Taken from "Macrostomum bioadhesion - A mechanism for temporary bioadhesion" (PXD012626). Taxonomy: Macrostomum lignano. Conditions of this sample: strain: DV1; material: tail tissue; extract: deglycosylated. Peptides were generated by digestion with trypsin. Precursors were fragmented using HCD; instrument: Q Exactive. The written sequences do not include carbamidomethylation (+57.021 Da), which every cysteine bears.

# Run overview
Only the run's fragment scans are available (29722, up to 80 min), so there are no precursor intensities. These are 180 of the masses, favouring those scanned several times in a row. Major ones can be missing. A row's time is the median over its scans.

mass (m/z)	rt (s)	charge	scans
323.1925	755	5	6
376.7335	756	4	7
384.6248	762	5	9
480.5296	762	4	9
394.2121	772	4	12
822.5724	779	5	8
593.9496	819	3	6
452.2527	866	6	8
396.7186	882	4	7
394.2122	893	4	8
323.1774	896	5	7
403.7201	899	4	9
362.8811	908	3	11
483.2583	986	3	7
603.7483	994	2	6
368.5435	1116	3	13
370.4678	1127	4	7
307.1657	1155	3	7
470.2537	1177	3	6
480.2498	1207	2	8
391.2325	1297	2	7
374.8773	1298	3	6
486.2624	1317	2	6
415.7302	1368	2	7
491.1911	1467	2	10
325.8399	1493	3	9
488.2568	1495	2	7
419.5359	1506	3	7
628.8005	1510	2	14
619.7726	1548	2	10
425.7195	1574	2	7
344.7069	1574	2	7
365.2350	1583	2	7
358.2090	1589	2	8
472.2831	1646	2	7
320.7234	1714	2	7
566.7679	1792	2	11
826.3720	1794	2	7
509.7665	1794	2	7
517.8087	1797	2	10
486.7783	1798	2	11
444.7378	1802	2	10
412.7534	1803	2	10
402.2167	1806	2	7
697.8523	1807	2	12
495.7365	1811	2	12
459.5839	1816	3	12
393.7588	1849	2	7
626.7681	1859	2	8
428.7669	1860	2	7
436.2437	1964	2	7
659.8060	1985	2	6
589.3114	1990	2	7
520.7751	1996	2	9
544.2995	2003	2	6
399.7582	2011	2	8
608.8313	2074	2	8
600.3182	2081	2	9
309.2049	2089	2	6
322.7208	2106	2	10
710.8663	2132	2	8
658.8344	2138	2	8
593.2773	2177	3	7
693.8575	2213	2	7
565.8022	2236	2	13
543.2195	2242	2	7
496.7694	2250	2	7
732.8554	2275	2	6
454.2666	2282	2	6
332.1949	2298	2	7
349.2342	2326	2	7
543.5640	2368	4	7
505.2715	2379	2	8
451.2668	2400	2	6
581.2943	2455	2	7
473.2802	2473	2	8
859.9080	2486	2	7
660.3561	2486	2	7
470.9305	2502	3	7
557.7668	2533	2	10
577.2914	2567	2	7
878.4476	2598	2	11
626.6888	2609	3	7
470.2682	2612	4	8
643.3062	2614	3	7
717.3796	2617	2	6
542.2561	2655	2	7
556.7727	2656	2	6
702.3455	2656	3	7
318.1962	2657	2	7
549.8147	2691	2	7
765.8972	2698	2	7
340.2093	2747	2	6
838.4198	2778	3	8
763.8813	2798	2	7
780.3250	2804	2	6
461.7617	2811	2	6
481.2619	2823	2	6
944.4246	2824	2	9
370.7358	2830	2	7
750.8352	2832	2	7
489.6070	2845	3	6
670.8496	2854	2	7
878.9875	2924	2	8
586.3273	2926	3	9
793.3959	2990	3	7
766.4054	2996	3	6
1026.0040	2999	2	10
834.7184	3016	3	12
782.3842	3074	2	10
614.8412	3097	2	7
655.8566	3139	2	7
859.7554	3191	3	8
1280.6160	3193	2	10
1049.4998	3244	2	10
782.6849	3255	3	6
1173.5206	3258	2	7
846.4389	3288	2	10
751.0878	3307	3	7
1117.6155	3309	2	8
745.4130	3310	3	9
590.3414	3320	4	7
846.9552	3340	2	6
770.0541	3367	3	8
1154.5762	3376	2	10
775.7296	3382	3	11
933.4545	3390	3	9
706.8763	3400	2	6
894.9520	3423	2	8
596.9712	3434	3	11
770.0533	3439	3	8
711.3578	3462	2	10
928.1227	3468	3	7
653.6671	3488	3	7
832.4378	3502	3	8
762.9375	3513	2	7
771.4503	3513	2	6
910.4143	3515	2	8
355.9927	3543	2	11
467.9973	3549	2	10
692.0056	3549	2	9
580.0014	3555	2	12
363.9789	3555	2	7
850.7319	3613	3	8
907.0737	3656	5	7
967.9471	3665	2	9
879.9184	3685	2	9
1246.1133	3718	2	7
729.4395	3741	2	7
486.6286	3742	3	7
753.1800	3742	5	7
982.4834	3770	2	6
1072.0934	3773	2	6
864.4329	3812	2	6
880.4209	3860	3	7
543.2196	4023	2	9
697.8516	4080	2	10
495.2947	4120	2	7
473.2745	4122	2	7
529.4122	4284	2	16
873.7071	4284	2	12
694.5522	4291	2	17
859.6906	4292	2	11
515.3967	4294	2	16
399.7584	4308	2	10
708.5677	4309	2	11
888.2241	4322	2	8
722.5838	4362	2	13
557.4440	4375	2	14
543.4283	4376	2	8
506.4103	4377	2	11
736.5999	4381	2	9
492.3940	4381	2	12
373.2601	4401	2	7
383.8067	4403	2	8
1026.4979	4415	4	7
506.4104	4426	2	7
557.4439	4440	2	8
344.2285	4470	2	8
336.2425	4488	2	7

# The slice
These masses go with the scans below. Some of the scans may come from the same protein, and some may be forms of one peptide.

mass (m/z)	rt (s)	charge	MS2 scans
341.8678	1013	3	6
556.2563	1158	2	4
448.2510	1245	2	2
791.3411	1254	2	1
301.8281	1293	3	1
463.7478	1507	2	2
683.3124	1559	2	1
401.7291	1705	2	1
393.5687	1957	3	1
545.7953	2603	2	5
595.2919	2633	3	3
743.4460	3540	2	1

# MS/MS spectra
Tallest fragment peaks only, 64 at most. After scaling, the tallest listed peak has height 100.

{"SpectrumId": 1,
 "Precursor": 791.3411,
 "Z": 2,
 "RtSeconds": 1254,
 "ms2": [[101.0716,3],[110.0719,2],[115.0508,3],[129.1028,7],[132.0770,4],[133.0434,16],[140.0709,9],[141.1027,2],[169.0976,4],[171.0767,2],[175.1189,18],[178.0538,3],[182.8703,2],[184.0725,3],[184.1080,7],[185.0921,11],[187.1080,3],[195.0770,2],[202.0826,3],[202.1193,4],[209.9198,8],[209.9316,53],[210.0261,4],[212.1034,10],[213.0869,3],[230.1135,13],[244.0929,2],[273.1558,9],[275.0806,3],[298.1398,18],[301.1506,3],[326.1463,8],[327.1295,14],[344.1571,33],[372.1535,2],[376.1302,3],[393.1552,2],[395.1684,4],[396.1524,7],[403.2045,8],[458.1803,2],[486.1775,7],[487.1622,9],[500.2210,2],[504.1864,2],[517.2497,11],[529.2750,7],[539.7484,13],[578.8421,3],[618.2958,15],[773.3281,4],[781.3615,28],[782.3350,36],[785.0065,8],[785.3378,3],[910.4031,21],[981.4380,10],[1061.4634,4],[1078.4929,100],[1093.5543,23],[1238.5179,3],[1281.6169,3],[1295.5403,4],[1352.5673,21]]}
Fragment annotation: 175.1189 y1 | 403.2045 y4 | 517.2497 y5 | 618.2958 y6 | 781.3615 y7 | 910.4031 y8 | 981.4380 y9 | 1078.4929 y10 | 539.7484 y10++ | 1238.5179 y11 | 1295.5403 y12 | 1352.5673 y13 | 230.1135 b2 | 344.1571 b4 | 504.1864 b5 | 500.2210 y5-NH3 | 1061.4634 y10-NH3 | 212.1034 b2-H2O | 213.0869 b2-NH3 | 326.1463 b4-H2O | 327.1295 b4-NH3 | 486.1775 b5-H2O | 487.1622 b5-NH3 | 101.0716 a1 | 202.1193 a2 | 782.3350 precursor-H2O++ | 115.0508 GG internal | 141.1027 PA-CO internal | 169.0976 PA internal | 275.0806 GGC internal | 298.1398 PAE internal | 376.1302 TGGC internal | 133.0434 immonium C(cam)
Ranking:
  QTGGCPAEYTNGGNR, secure

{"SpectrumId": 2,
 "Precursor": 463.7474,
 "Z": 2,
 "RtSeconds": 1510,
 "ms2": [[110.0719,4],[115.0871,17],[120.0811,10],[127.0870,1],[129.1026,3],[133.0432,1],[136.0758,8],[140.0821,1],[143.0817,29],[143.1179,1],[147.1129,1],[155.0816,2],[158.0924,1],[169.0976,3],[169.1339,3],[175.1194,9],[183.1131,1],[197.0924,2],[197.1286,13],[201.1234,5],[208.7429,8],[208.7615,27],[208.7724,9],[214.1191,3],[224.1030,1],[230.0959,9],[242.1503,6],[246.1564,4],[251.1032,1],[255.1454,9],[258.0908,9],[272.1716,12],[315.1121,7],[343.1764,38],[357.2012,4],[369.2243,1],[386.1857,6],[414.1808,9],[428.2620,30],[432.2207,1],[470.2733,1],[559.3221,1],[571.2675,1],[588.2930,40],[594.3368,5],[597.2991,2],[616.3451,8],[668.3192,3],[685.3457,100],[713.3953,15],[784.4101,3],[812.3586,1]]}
Fragment annotation: 175.1194 y1 | 272.1716 y2 | 428.2620 y4 | 588.2930 y5 | 685.3457 y6 | 343.1764 y6++ | 784.4101 y7 | 143.0817 b2 | 242.1503 b3 | 158.0924 y1-NH3 | 255.1454 y2-NH3 | 571.2675 y5-NH3 | 668.3192 y6-NH3 | 115.0871 a2 | 169.1339 VP-CO internal | 197.1286 VP internal | 230.0959 PC-CO internal | 258.0908 PC internal | 315.1121 PCG internal | 414.1808 VPCG internal | 133.0432 immonium C(cam)
Ranking:
  AAVPCGVPR, secure

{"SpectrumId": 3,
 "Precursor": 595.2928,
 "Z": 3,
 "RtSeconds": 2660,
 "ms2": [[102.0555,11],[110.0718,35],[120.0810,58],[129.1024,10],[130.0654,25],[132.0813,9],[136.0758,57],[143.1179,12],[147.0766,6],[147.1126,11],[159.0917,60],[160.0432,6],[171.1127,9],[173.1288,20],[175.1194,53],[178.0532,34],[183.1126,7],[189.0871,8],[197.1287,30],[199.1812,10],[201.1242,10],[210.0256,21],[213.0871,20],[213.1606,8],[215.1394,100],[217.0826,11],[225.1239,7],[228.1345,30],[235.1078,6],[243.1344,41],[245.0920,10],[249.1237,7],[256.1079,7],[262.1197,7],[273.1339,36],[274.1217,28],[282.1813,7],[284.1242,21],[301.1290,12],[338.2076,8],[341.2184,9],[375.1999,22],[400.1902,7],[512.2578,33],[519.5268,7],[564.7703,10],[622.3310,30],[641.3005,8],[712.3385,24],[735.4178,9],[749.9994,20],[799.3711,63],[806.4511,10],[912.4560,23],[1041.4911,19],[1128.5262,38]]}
Fragment annotation: 175.1194 y1 | 375.1999 y3 | 512.2578 y4 | 641.3005 y5 | 712.3385 y6 | 799.3711 y7 | 400.1902 y7++ | 912.4560 y8 | 1041.4911 y9 | 1128.5262 y10 | 564.7703 y10++ | 243.1344 b2 | 225.1239 b2-H2O | 338.2076 b3-H2O | 102.0555 a1 | 215.1394 a2 | 173.1288 LS-CO internal | 183.1126 LS-H2O internal | 189.0871 SE-CO internal | 201.1242 LS internal | 217.0826 SE internal | 228.1345 IN internal | 256.1079 WS-H2O internal | 273.1339 NW-CO internal | 274.1217 WS internal | 301.1290 NW internal | 341.2184 LIN internal | 110.0718 immonium H | 159.0917 immonium W
Ranking:
  ELINWSELSAEHAER, secure

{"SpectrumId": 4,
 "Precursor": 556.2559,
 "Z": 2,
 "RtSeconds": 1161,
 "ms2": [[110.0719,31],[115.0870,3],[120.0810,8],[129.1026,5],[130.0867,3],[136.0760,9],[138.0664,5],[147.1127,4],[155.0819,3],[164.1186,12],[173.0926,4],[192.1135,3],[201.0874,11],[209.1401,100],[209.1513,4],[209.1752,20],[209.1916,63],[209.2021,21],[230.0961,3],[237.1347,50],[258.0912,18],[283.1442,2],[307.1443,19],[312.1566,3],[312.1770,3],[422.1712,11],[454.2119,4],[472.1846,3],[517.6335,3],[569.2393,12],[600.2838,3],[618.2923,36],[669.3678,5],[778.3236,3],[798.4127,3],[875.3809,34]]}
Fragment annotation: 147.1127 y1 | 307.1443 y2 | 422.1712 y3 | 618.2923 y5 | 778.3236 y6 | 875.3809 y7 | 237.1347 b2 | 129.1026 y1-H2O | 130.0867 y1-NH3 | 600.2838 y5-H2O | 209.1401 a2 | 230.0961 PC-CO internal | 258.0912 PC internal | 312.1566 PVD internal | 454.2119 VPCP internal | 472.1846 CPVD internal | 569.2393 PCPVD internal | 110.0719 immonium H
Ranking:
  HVPCPVDCK, secure

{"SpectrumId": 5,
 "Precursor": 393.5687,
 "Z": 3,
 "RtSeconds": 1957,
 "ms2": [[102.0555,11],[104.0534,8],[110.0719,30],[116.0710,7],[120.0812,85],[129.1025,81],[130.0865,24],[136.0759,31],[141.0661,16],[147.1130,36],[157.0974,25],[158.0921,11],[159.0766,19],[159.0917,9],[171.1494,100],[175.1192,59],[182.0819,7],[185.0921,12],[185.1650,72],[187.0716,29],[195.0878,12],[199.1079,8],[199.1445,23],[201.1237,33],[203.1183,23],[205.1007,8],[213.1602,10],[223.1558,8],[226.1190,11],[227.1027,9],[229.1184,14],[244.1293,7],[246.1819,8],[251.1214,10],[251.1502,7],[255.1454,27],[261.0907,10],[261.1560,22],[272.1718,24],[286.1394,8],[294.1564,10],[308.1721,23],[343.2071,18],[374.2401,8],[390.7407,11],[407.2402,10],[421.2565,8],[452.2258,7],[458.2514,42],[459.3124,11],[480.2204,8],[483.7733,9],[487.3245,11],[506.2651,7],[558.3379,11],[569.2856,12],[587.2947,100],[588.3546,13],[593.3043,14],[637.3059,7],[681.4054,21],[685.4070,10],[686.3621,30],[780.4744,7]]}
Fragment annotation: 147.1130 y1 | 261.1560 y2 | 374.2401 y3 | 487.3245 y4 | 681.4054 y6 | 780.4744 y7 | 390.7407 y7++ | 483.7733 y9++ | 213.1602 b2 | 129.1025 y1-H2O | 130.0865 y1-NH3 | 244.1293 y2-NH3 | 185.1650 a2 | 102.0555 immonium E | 110.0719 immonium H
Ranking:
  LVGEVGHLINK, secure

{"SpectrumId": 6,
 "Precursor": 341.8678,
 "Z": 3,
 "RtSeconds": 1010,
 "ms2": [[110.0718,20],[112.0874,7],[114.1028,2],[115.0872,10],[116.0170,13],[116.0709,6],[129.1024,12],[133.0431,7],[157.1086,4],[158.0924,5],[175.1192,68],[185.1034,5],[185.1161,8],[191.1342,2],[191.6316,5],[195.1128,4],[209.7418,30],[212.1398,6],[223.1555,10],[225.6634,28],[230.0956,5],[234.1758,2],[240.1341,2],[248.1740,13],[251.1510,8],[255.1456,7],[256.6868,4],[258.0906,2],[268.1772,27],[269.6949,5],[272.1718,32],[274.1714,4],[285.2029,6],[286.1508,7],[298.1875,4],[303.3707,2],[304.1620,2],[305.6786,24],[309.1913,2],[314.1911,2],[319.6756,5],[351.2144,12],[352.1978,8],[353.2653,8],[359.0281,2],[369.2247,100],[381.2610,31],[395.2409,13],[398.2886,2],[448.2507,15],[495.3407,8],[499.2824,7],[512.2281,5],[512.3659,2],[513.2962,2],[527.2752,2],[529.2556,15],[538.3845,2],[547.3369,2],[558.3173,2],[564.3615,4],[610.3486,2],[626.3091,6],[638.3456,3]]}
Fragment annotation: 175.1192 y1 | 272.1718 y2 | 369.2247 y3 | 185.1161 y3++ | 529.2556 y4 | 626.3091 y5 | 448.2507 y7++ | 285.2029 b2 | 398.2886 b3 | 495.3407 b4 | 248.1740 b4++ | 157.1086 y1-H2O | 158.0924 y1-NH3 | 255.1456 y2-NH3 | 351.2144 y3-H2O | 352.1978 y3-NH3 | 512.2281 y4-NH3 | 268.1772 b2-NH3 | 381.2610 b3-NH3 | 191.1342 b3-NH3++ | 638.3456 b5-NH3 | 319.6756 b5-NH3++ | 195.1128 PP internal | 230.0956 PC-CO internal | 258.0906 PC internal | 527.2752 RLPC internal | 112.0874 immonium R-NH3 | 133.0431 immonium C(cam)
Ranking:
  KRLPCPPR, uncertain
  KRIPCPPR, uncertain
Leucine and isoleucine cannot be told apart here.

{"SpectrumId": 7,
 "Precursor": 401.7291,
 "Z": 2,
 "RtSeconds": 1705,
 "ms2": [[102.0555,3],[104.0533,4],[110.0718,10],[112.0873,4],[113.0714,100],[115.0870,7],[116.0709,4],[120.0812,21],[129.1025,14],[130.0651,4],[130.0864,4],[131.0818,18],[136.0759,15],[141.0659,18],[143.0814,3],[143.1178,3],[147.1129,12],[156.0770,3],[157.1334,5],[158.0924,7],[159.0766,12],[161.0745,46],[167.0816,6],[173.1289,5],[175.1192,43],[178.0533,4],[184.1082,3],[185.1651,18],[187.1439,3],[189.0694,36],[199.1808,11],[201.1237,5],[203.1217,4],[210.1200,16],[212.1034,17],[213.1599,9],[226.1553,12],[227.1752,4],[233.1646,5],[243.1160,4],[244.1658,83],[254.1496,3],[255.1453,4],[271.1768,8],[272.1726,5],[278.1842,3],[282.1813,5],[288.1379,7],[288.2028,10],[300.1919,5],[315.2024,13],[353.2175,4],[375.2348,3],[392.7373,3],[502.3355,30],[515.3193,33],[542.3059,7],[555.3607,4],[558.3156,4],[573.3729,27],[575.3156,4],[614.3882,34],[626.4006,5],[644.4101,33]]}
Fragment annotation: 147.1129 y1 | 244.1658 y2 | 315.2024 y3 | 515.3193 y5 | 614.3882 y6 | 189.0694 b2 | 288.1379 b3 | 129.1025 y1-H2O | 130.0864 y1-NH3 | 226.1553 y2-H2O | 161.0745 a2 | 282.1813 VIS-H2O internal | 300.1919 VIS internal | 104.0533 immonium M
Ranking:
  GMVISAPK, secure

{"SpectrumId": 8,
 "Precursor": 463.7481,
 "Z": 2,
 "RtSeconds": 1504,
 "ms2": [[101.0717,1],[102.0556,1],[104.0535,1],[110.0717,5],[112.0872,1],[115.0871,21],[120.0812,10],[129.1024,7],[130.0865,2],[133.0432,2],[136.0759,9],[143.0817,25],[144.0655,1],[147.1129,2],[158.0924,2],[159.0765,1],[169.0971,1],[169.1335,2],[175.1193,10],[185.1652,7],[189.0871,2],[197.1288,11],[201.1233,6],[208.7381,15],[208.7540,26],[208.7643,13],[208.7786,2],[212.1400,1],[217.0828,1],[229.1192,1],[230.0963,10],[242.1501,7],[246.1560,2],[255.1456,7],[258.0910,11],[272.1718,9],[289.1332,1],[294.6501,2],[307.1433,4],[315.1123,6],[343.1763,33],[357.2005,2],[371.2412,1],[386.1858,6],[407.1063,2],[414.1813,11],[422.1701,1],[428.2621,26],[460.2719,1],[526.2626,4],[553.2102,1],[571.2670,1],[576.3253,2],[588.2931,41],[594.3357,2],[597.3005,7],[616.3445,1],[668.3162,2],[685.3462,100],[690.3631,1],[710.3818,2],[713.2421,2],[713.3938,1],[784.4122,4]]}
The same precursor as scan 2 and at about the same time. Shared peaks include that scan's b3, y1, y2, y4, y5, y6, y6++ and y7.
Fragment annotation: 175.1193 y1 | 272.1718 y2 | 371.2412 y3 | 428.2621 y4 | 588.2931 y5 | 294.6501 y5++ | 685.3462 y6 | 343.1763 y6++ | 784.4122 y7 | 143.0817 b2 | 242.1501 b3 | 158.0924 y1-NH3 | 255.1456 y2-NH3 | 571.2670 y5-NH3 | 668.3162 y6-NH3 | 115.0871 a2 | 169.1335 VP-CO internal | 197.1288 VP internal | 230.0963 PC-CO internal | 258.0910 PC internal | 315.1123 PCG internal | 414.1813 VPCG internal | 112.0872 immonium R-NH3 | 133.0432 immonium C(cam)
Ranking:
  AAVPCGVPR, secure

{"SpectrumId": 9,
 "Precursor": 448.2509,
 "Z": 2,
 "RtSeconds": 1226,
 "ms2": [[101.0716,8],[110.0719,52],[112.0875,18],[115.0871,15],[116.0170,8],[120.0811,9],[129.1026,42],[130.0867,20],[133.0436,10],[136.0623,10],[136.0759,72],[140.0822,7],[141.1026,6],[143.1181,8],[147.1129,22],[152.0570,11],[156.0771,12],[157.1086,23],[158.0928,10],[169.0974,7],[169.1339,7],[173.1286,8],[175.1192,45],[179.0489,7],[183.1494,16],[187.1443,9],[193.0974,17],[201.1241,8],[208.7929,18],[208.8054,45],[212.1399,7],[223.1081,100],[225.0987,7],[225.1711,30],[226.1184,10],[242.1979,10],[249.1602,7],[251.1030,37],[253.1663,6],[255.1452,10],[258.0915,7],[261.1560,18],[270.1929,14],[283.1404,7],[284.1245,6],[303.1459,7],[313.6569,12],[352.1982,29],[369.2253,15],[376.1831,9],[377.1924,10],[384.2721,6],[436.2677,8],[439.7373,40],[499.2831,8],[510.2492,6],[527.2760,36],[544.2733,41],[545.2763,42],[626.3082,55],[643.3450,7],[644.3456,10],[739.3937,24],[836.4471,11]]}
Fragment annotation: 175.1192 y1 | 369.2253 y3 | 626.3082 y5 | 313.6569 y5++ | 739.3937 y6 | 270.1929 b2 | 527.2760 b4 | 157.1086 y1-H2O | 158.0928 y1-NH3 | 255.1452 y2-NH3 | 352.1982 y3-NH3 | 253.1663 b2-NH3 | 510.2492 b4-NH3 | 242.1979 a2 | 499.2831 a4 | 439.7373 precursor-NH3++ | 112.0875 immonium R-NH3 | 133.0436 immonium C(cam)
Ranking:
  RLPCPPR, uncertain
  RIPCPPR, uncertain
Leucine and isoleucine cannot be told apart here.
Likely co-fragmented peptide: SYVPADGGK, charge 2, m/z 447.22; its peaks: 147.1129 y1 | 251.1030 b2 | 261.1560 y3 | 376.1831 y4 | 544.2733 y6 | 643.3450 y7

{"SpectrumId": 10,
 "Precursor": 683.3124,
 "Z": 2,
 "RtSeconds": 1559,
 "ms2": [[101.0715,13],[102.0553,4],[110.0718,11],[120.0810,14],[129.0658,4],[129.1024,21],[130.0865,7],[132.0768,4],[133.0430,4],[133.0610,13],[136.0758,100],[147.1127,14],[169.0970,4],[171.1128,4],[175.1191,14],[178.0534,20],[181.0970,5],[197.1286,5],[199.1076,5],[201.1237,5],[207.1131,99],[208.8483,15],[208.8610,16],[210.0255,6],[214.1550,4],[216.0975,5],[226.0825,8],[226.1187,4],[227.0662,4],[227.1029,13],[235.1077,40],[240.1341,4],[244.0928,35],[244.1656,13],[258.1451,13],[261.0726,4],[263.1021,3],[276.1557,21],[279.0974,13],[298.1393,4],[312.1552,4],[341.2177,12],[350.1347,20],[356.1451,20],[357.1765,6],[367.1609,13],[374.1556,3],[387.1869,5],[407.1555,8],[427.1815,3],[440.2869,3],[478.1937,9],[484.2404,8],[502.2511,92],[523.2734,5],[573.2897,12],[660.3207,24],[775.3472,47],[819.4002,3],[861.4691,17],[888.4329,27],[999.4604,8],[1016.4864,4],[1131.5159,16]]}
Fragment annotation: 147.1127 y1 | 276.1557 y2 | 502.2511 y4 | 573.2897 y5 | 660.3207 y6 | 775.3472 y7 | 888.4329 y8 | 1016.4864 y9 | 1131.5159 y10 | 235.1077 b2 | 350.1347 b3 | 478.1937 b4 | 129.1024 y1-H2O | 130.0865 y1-NH3 | 258.1451 y2-H2O | 387.1869 y3-H2O | 484.2404 y4-H2O | 999.4604 y9-NH3 | 207.1131 a2 | 169.0970 AP internal | 199.1076 PE-CO internal | 216.0975 DQ-CO internal | 227.1029 PE internal | 244.0928 DQ internal | 279.0974 YD internal | 298.1393 APE internal | 356.1451 PEE internal | 357.1765 DQI internal | 407.1555 YDQ internal | 427.1815 APEE internal | 101.0715 immonium Q | 102.0553 immonium E | 136.0758 immonium Y
Ranking:
  AYDQIDSAPEEK, secure

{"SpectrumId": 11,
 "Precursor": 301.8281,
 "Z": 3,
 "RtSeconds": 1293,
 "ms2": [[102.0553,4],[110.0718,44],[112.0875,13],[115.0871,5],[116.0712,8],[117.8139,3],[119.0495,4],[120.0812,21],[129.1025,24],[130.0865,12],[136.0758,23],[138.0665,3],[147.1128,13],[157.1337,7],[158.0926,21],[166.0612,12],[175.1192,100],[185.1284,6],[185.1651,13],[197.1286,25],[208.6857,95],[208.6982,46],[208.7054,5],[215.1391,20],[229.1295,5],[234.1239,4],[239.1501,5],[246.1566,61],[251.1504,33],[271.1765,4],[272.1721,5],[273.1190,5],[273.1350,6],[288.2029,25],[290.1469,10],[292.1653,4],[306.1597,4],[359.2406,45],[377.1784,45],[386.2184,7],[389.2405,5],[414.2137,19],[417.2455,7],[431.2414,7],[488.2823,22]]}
Fragment annotation: 175.1192 y1 | 290.1469 y2 | 377.1784 y3 | 251.1504 b2 | 414.2137 b3 | 158.0926 y1-NH3 | 273.1190 y2-NH3 | 386.2184 a3 | 110.0718 immonium H | 112.0875 immonium R-NH3 | 136.0758 immonium Y
Ranking:
  HLYLSDR, uncertain
  IHYISDR, outside chance
The evidence is split between these peptides.

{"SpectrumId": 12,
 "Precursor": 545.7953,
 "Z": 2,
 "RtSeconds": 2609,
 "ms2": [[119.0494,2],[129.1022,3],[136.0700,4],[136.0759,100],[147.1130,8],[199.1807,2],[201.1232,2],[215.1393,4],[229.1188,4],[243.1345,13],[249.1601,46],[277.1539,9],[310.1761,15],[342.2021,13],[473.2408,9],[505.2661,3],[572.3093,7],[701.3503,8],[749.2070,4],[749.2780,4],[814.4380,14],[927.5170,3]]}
Fragment annotation: 147.1130 y1 | 310.1761 y2 | 473.2408 y3 | 572.3093 y4 | 701.3503 y5 | 814.4380 y6 | 927.5170 y7 | 277.1539 b2 | 129.1022 y1-H2O | 249.1601 a2 | 201.1232 EV-CO internal | 215.1393 IE-CO internal | 229.1188 EV internal | 243.1345 IE internal | 342.2021 IEV internal | 505.2661 IEVY internal | 136.0759 immonium Y
Ranking:
  YLIEVYYK, secure

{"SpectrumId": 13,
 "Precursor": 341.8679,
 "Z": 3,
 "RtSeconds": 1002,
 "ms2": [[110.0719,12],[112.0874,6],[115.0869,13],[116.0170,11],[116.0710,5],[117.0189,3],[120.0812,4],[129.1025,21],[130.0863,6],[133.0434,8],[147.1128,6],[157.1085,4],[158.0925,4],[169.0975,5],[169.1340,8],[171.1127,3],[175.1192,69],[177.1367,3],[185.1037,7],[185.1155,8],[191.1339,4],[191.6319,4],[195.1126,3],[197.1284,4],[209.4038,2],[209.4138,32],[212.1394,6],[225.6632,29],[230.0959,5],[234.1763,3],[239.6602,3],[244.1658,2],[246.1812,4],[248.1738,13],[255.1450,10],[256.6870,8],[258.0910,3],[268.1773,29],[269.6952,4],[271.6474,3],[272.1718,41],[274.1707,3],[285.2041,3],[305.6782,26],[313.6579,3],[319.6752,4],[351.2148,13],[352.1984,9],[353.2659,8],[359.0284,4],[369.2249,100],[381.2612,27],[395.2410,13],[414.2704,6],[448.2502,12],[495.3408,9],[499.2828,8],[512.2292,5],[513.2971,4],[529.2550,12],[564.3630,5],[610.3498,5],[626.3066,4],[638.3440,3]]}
Fragment annotation: 175.1192 y1 | 272.1718 y2 | 369.2249 y3 | 185.1155 y3++ | 529.2550 y4 | 626.3066 y5 | 313.6579 y5++ | 448.2502 y7++ | 285.2041 b2 | 495.3408 b4 | 248.1738 b4++ | 157.1085 y1-H2O | 158.0925 y1-NH3 | 255.1450 y2-NH3 | 351.2148 y3-H2O | 352.1984 y3-NH3 | 512.2292 y4-NH3 | 268.1773 b2-NH3 | 381.2612 b3-NH3 | 191.1339 b3-NH3++ | 239.6602 b4-NH3++ | 638.3440 b5-NH3 | 319.6752 b5-NH3++ | 195.1126 PP internal | 230.0959 PC-CO internal | 258.0910 PC internal | 112.0874 immonium R-NH3 | 133.0434 immonium C(cam)
Ranking:
  KRLPCPPR, uncertain
  KRIPCPPR, uncertain
Leucine and isoleucine cannot be told apart here.

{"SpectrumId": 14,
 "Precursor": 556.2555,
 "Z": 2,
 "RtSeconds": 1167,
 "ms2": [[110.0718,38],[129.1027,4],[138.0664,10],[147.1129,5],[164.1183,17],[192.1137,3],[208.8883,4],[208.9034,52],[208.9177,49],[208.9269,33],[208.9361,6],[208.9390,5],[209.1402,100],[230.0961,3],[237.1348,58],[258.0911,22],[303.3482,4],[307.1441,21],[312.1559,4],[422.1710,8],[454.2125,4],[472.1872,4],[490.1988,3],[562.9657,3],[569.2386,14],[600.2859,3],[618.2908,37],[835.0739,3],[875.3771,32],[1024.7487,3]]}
The same precursor as scan 4 and at about the same time. Recurring here: scan 4's b2, y1, y2, y3, y5 and y7.
Fragment annotation: 147.1129 y1 | 307.1441 y2 | 422.1710 y3 | 618.2908 y5 | 875.3771 y7 | 237.1348 b2 | 129.1027 y1-H2O | 600.2859 y5-H2O | 209.1402 a2 | 230.0961 PC-CO internal | 258.0911 PC internal | 312.1559 PVD internal | 454.2125 VPCP internal | 472.1872 CPVD internal | 569.2386 PCPVD internal | 110.0718 immonium H
Ranking:
  HVPCPVDCK, secure

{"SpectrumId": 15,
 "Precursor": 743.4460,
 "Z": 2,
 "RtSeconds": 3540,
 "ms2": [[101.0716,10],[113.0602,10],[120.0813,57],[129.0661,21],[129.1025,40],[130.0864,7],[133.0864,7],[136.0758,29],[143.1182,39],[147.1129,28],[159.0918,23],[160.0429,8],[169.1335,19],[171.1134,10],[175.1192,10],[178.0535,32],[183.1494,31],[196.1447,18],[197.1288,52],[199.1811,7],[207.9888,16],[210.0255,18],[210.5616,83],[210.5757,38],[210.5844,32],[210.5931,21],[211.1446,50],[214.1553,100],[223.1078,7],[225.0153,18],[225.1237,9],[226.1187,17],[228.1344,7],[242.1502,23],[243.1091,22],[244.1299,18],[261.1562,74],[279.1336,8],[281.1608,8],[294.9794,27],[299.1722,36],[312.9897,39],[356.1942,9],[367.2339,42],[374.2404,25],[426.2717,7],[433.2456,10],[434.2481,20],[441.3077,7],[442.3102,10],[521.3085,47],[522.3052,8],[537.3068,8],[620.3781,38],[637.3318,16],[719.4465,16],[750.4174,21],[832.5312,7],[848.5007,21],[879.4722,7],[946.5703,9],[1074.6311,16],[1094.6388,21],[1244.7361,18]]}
Fragment annotation: 147.1129 y1 | 261.1562 y2 | 374.2404 y3 | 521.3085 y4 | 620.3781 y5 | 719.4465 y6 | 832.5312 y7 | 946.5703 y8 | 1074.6311 y9 | 1244.7361 y11 | 242.1502 b2 | 299.1722 b3 | 129.1025 y1-H2O | 130.0864 y1-NH3 | 244.1299 y2-NH3 | 225.1237 b2-NH3 | 281.1608 b3-H2O | 522.3052 b5-H2O | 637.3318 b6-NH3 | 750.4174 b7-NH3 | 848.5007 b8-H2O | 1094.6388 b10-H2O | 101.0716 a1 | 214.1553 a2 | 143.1182 IG-CO internal | 171.1134 IG internal | 228.1344 NL internal | 243.1091 QN internal | 356.1942 IQN internal | 426.2717 NLVV internal | 120.0813 immonium F
Ranking:
  QIGIQNLVVFINK, secure

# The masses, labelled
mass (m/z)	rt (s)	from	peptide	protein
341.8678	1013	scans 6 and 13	KRLPCPPR (I or L uncertain)	VWFA domain-containing protein (A0A1I8JFZ9)
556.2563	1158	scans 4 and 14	HVPCPVDCK	VWFA domain-containing protein (A0A1I8JFZ9)
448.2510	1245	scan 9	RLPCPPR (I or L uncertain)	VWFA domain-containing protein (A0A1I8JFZ9)
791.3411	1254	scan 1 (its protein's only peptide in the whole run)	QTGGCPAEYTNGGNR	Uncharacterized protein (A0A267GZT8) (rests on one peptide)
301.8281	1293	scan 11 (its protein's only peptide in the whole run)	HLYLSDR (uncertain)	NWD1/2-like winged helix-turn-helix domain-containing protein (A0A267G6I1), if the peptide is right (rests on one peptide)
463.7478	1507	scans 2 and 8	AAVPCGVPR	VWFA domain-containing protein (A0A1I8JFZ9)
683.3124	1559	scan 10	AYDQIDSAPEEK	Elongation factor Tu (A0A1I8HY64)
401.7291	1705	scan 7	GMVISAPK	Elongation factor Tu (A0A1I8HY64)
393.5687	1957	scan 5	LVGEVGHLINK	PCI domain-containing protein (A0A267H7K1)
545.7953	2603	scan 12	YLIEVYYK	VWFA domain-containing protein (A0A1I8JFZ9)
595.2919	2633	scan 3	ELINWSELSAEHAER	PCI domain-containing protein (A0A267H7K1)
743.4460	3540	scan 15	QIGIQNLVVFINK	Elongation factor Tu (A0A1I8HY64)

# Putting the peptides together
- Scans 2, 4, 6, 8, 9, 12, 13 and 14: 5 peptides of VWFA domain-containing protein (A0A1I8JFZ9). These scans cover residues 1632-1639, 1654-1661, 4701-4709 and 4751-4759 of its 5061 residues.
- Scans 3 and 5: 2 peptides of PCI domain-containing protein (BOX15_Mlig025913g1, A0A267H7K1). These scans cover residues 305-319 and 418-428 of its 436 residues.
- Scans 7, 10 and 15: 3 peptides of Elongation factor Tu (A0A1I8HY64). These scans cover residues 73-84, 152-164 and 317-324 of its 429 residues.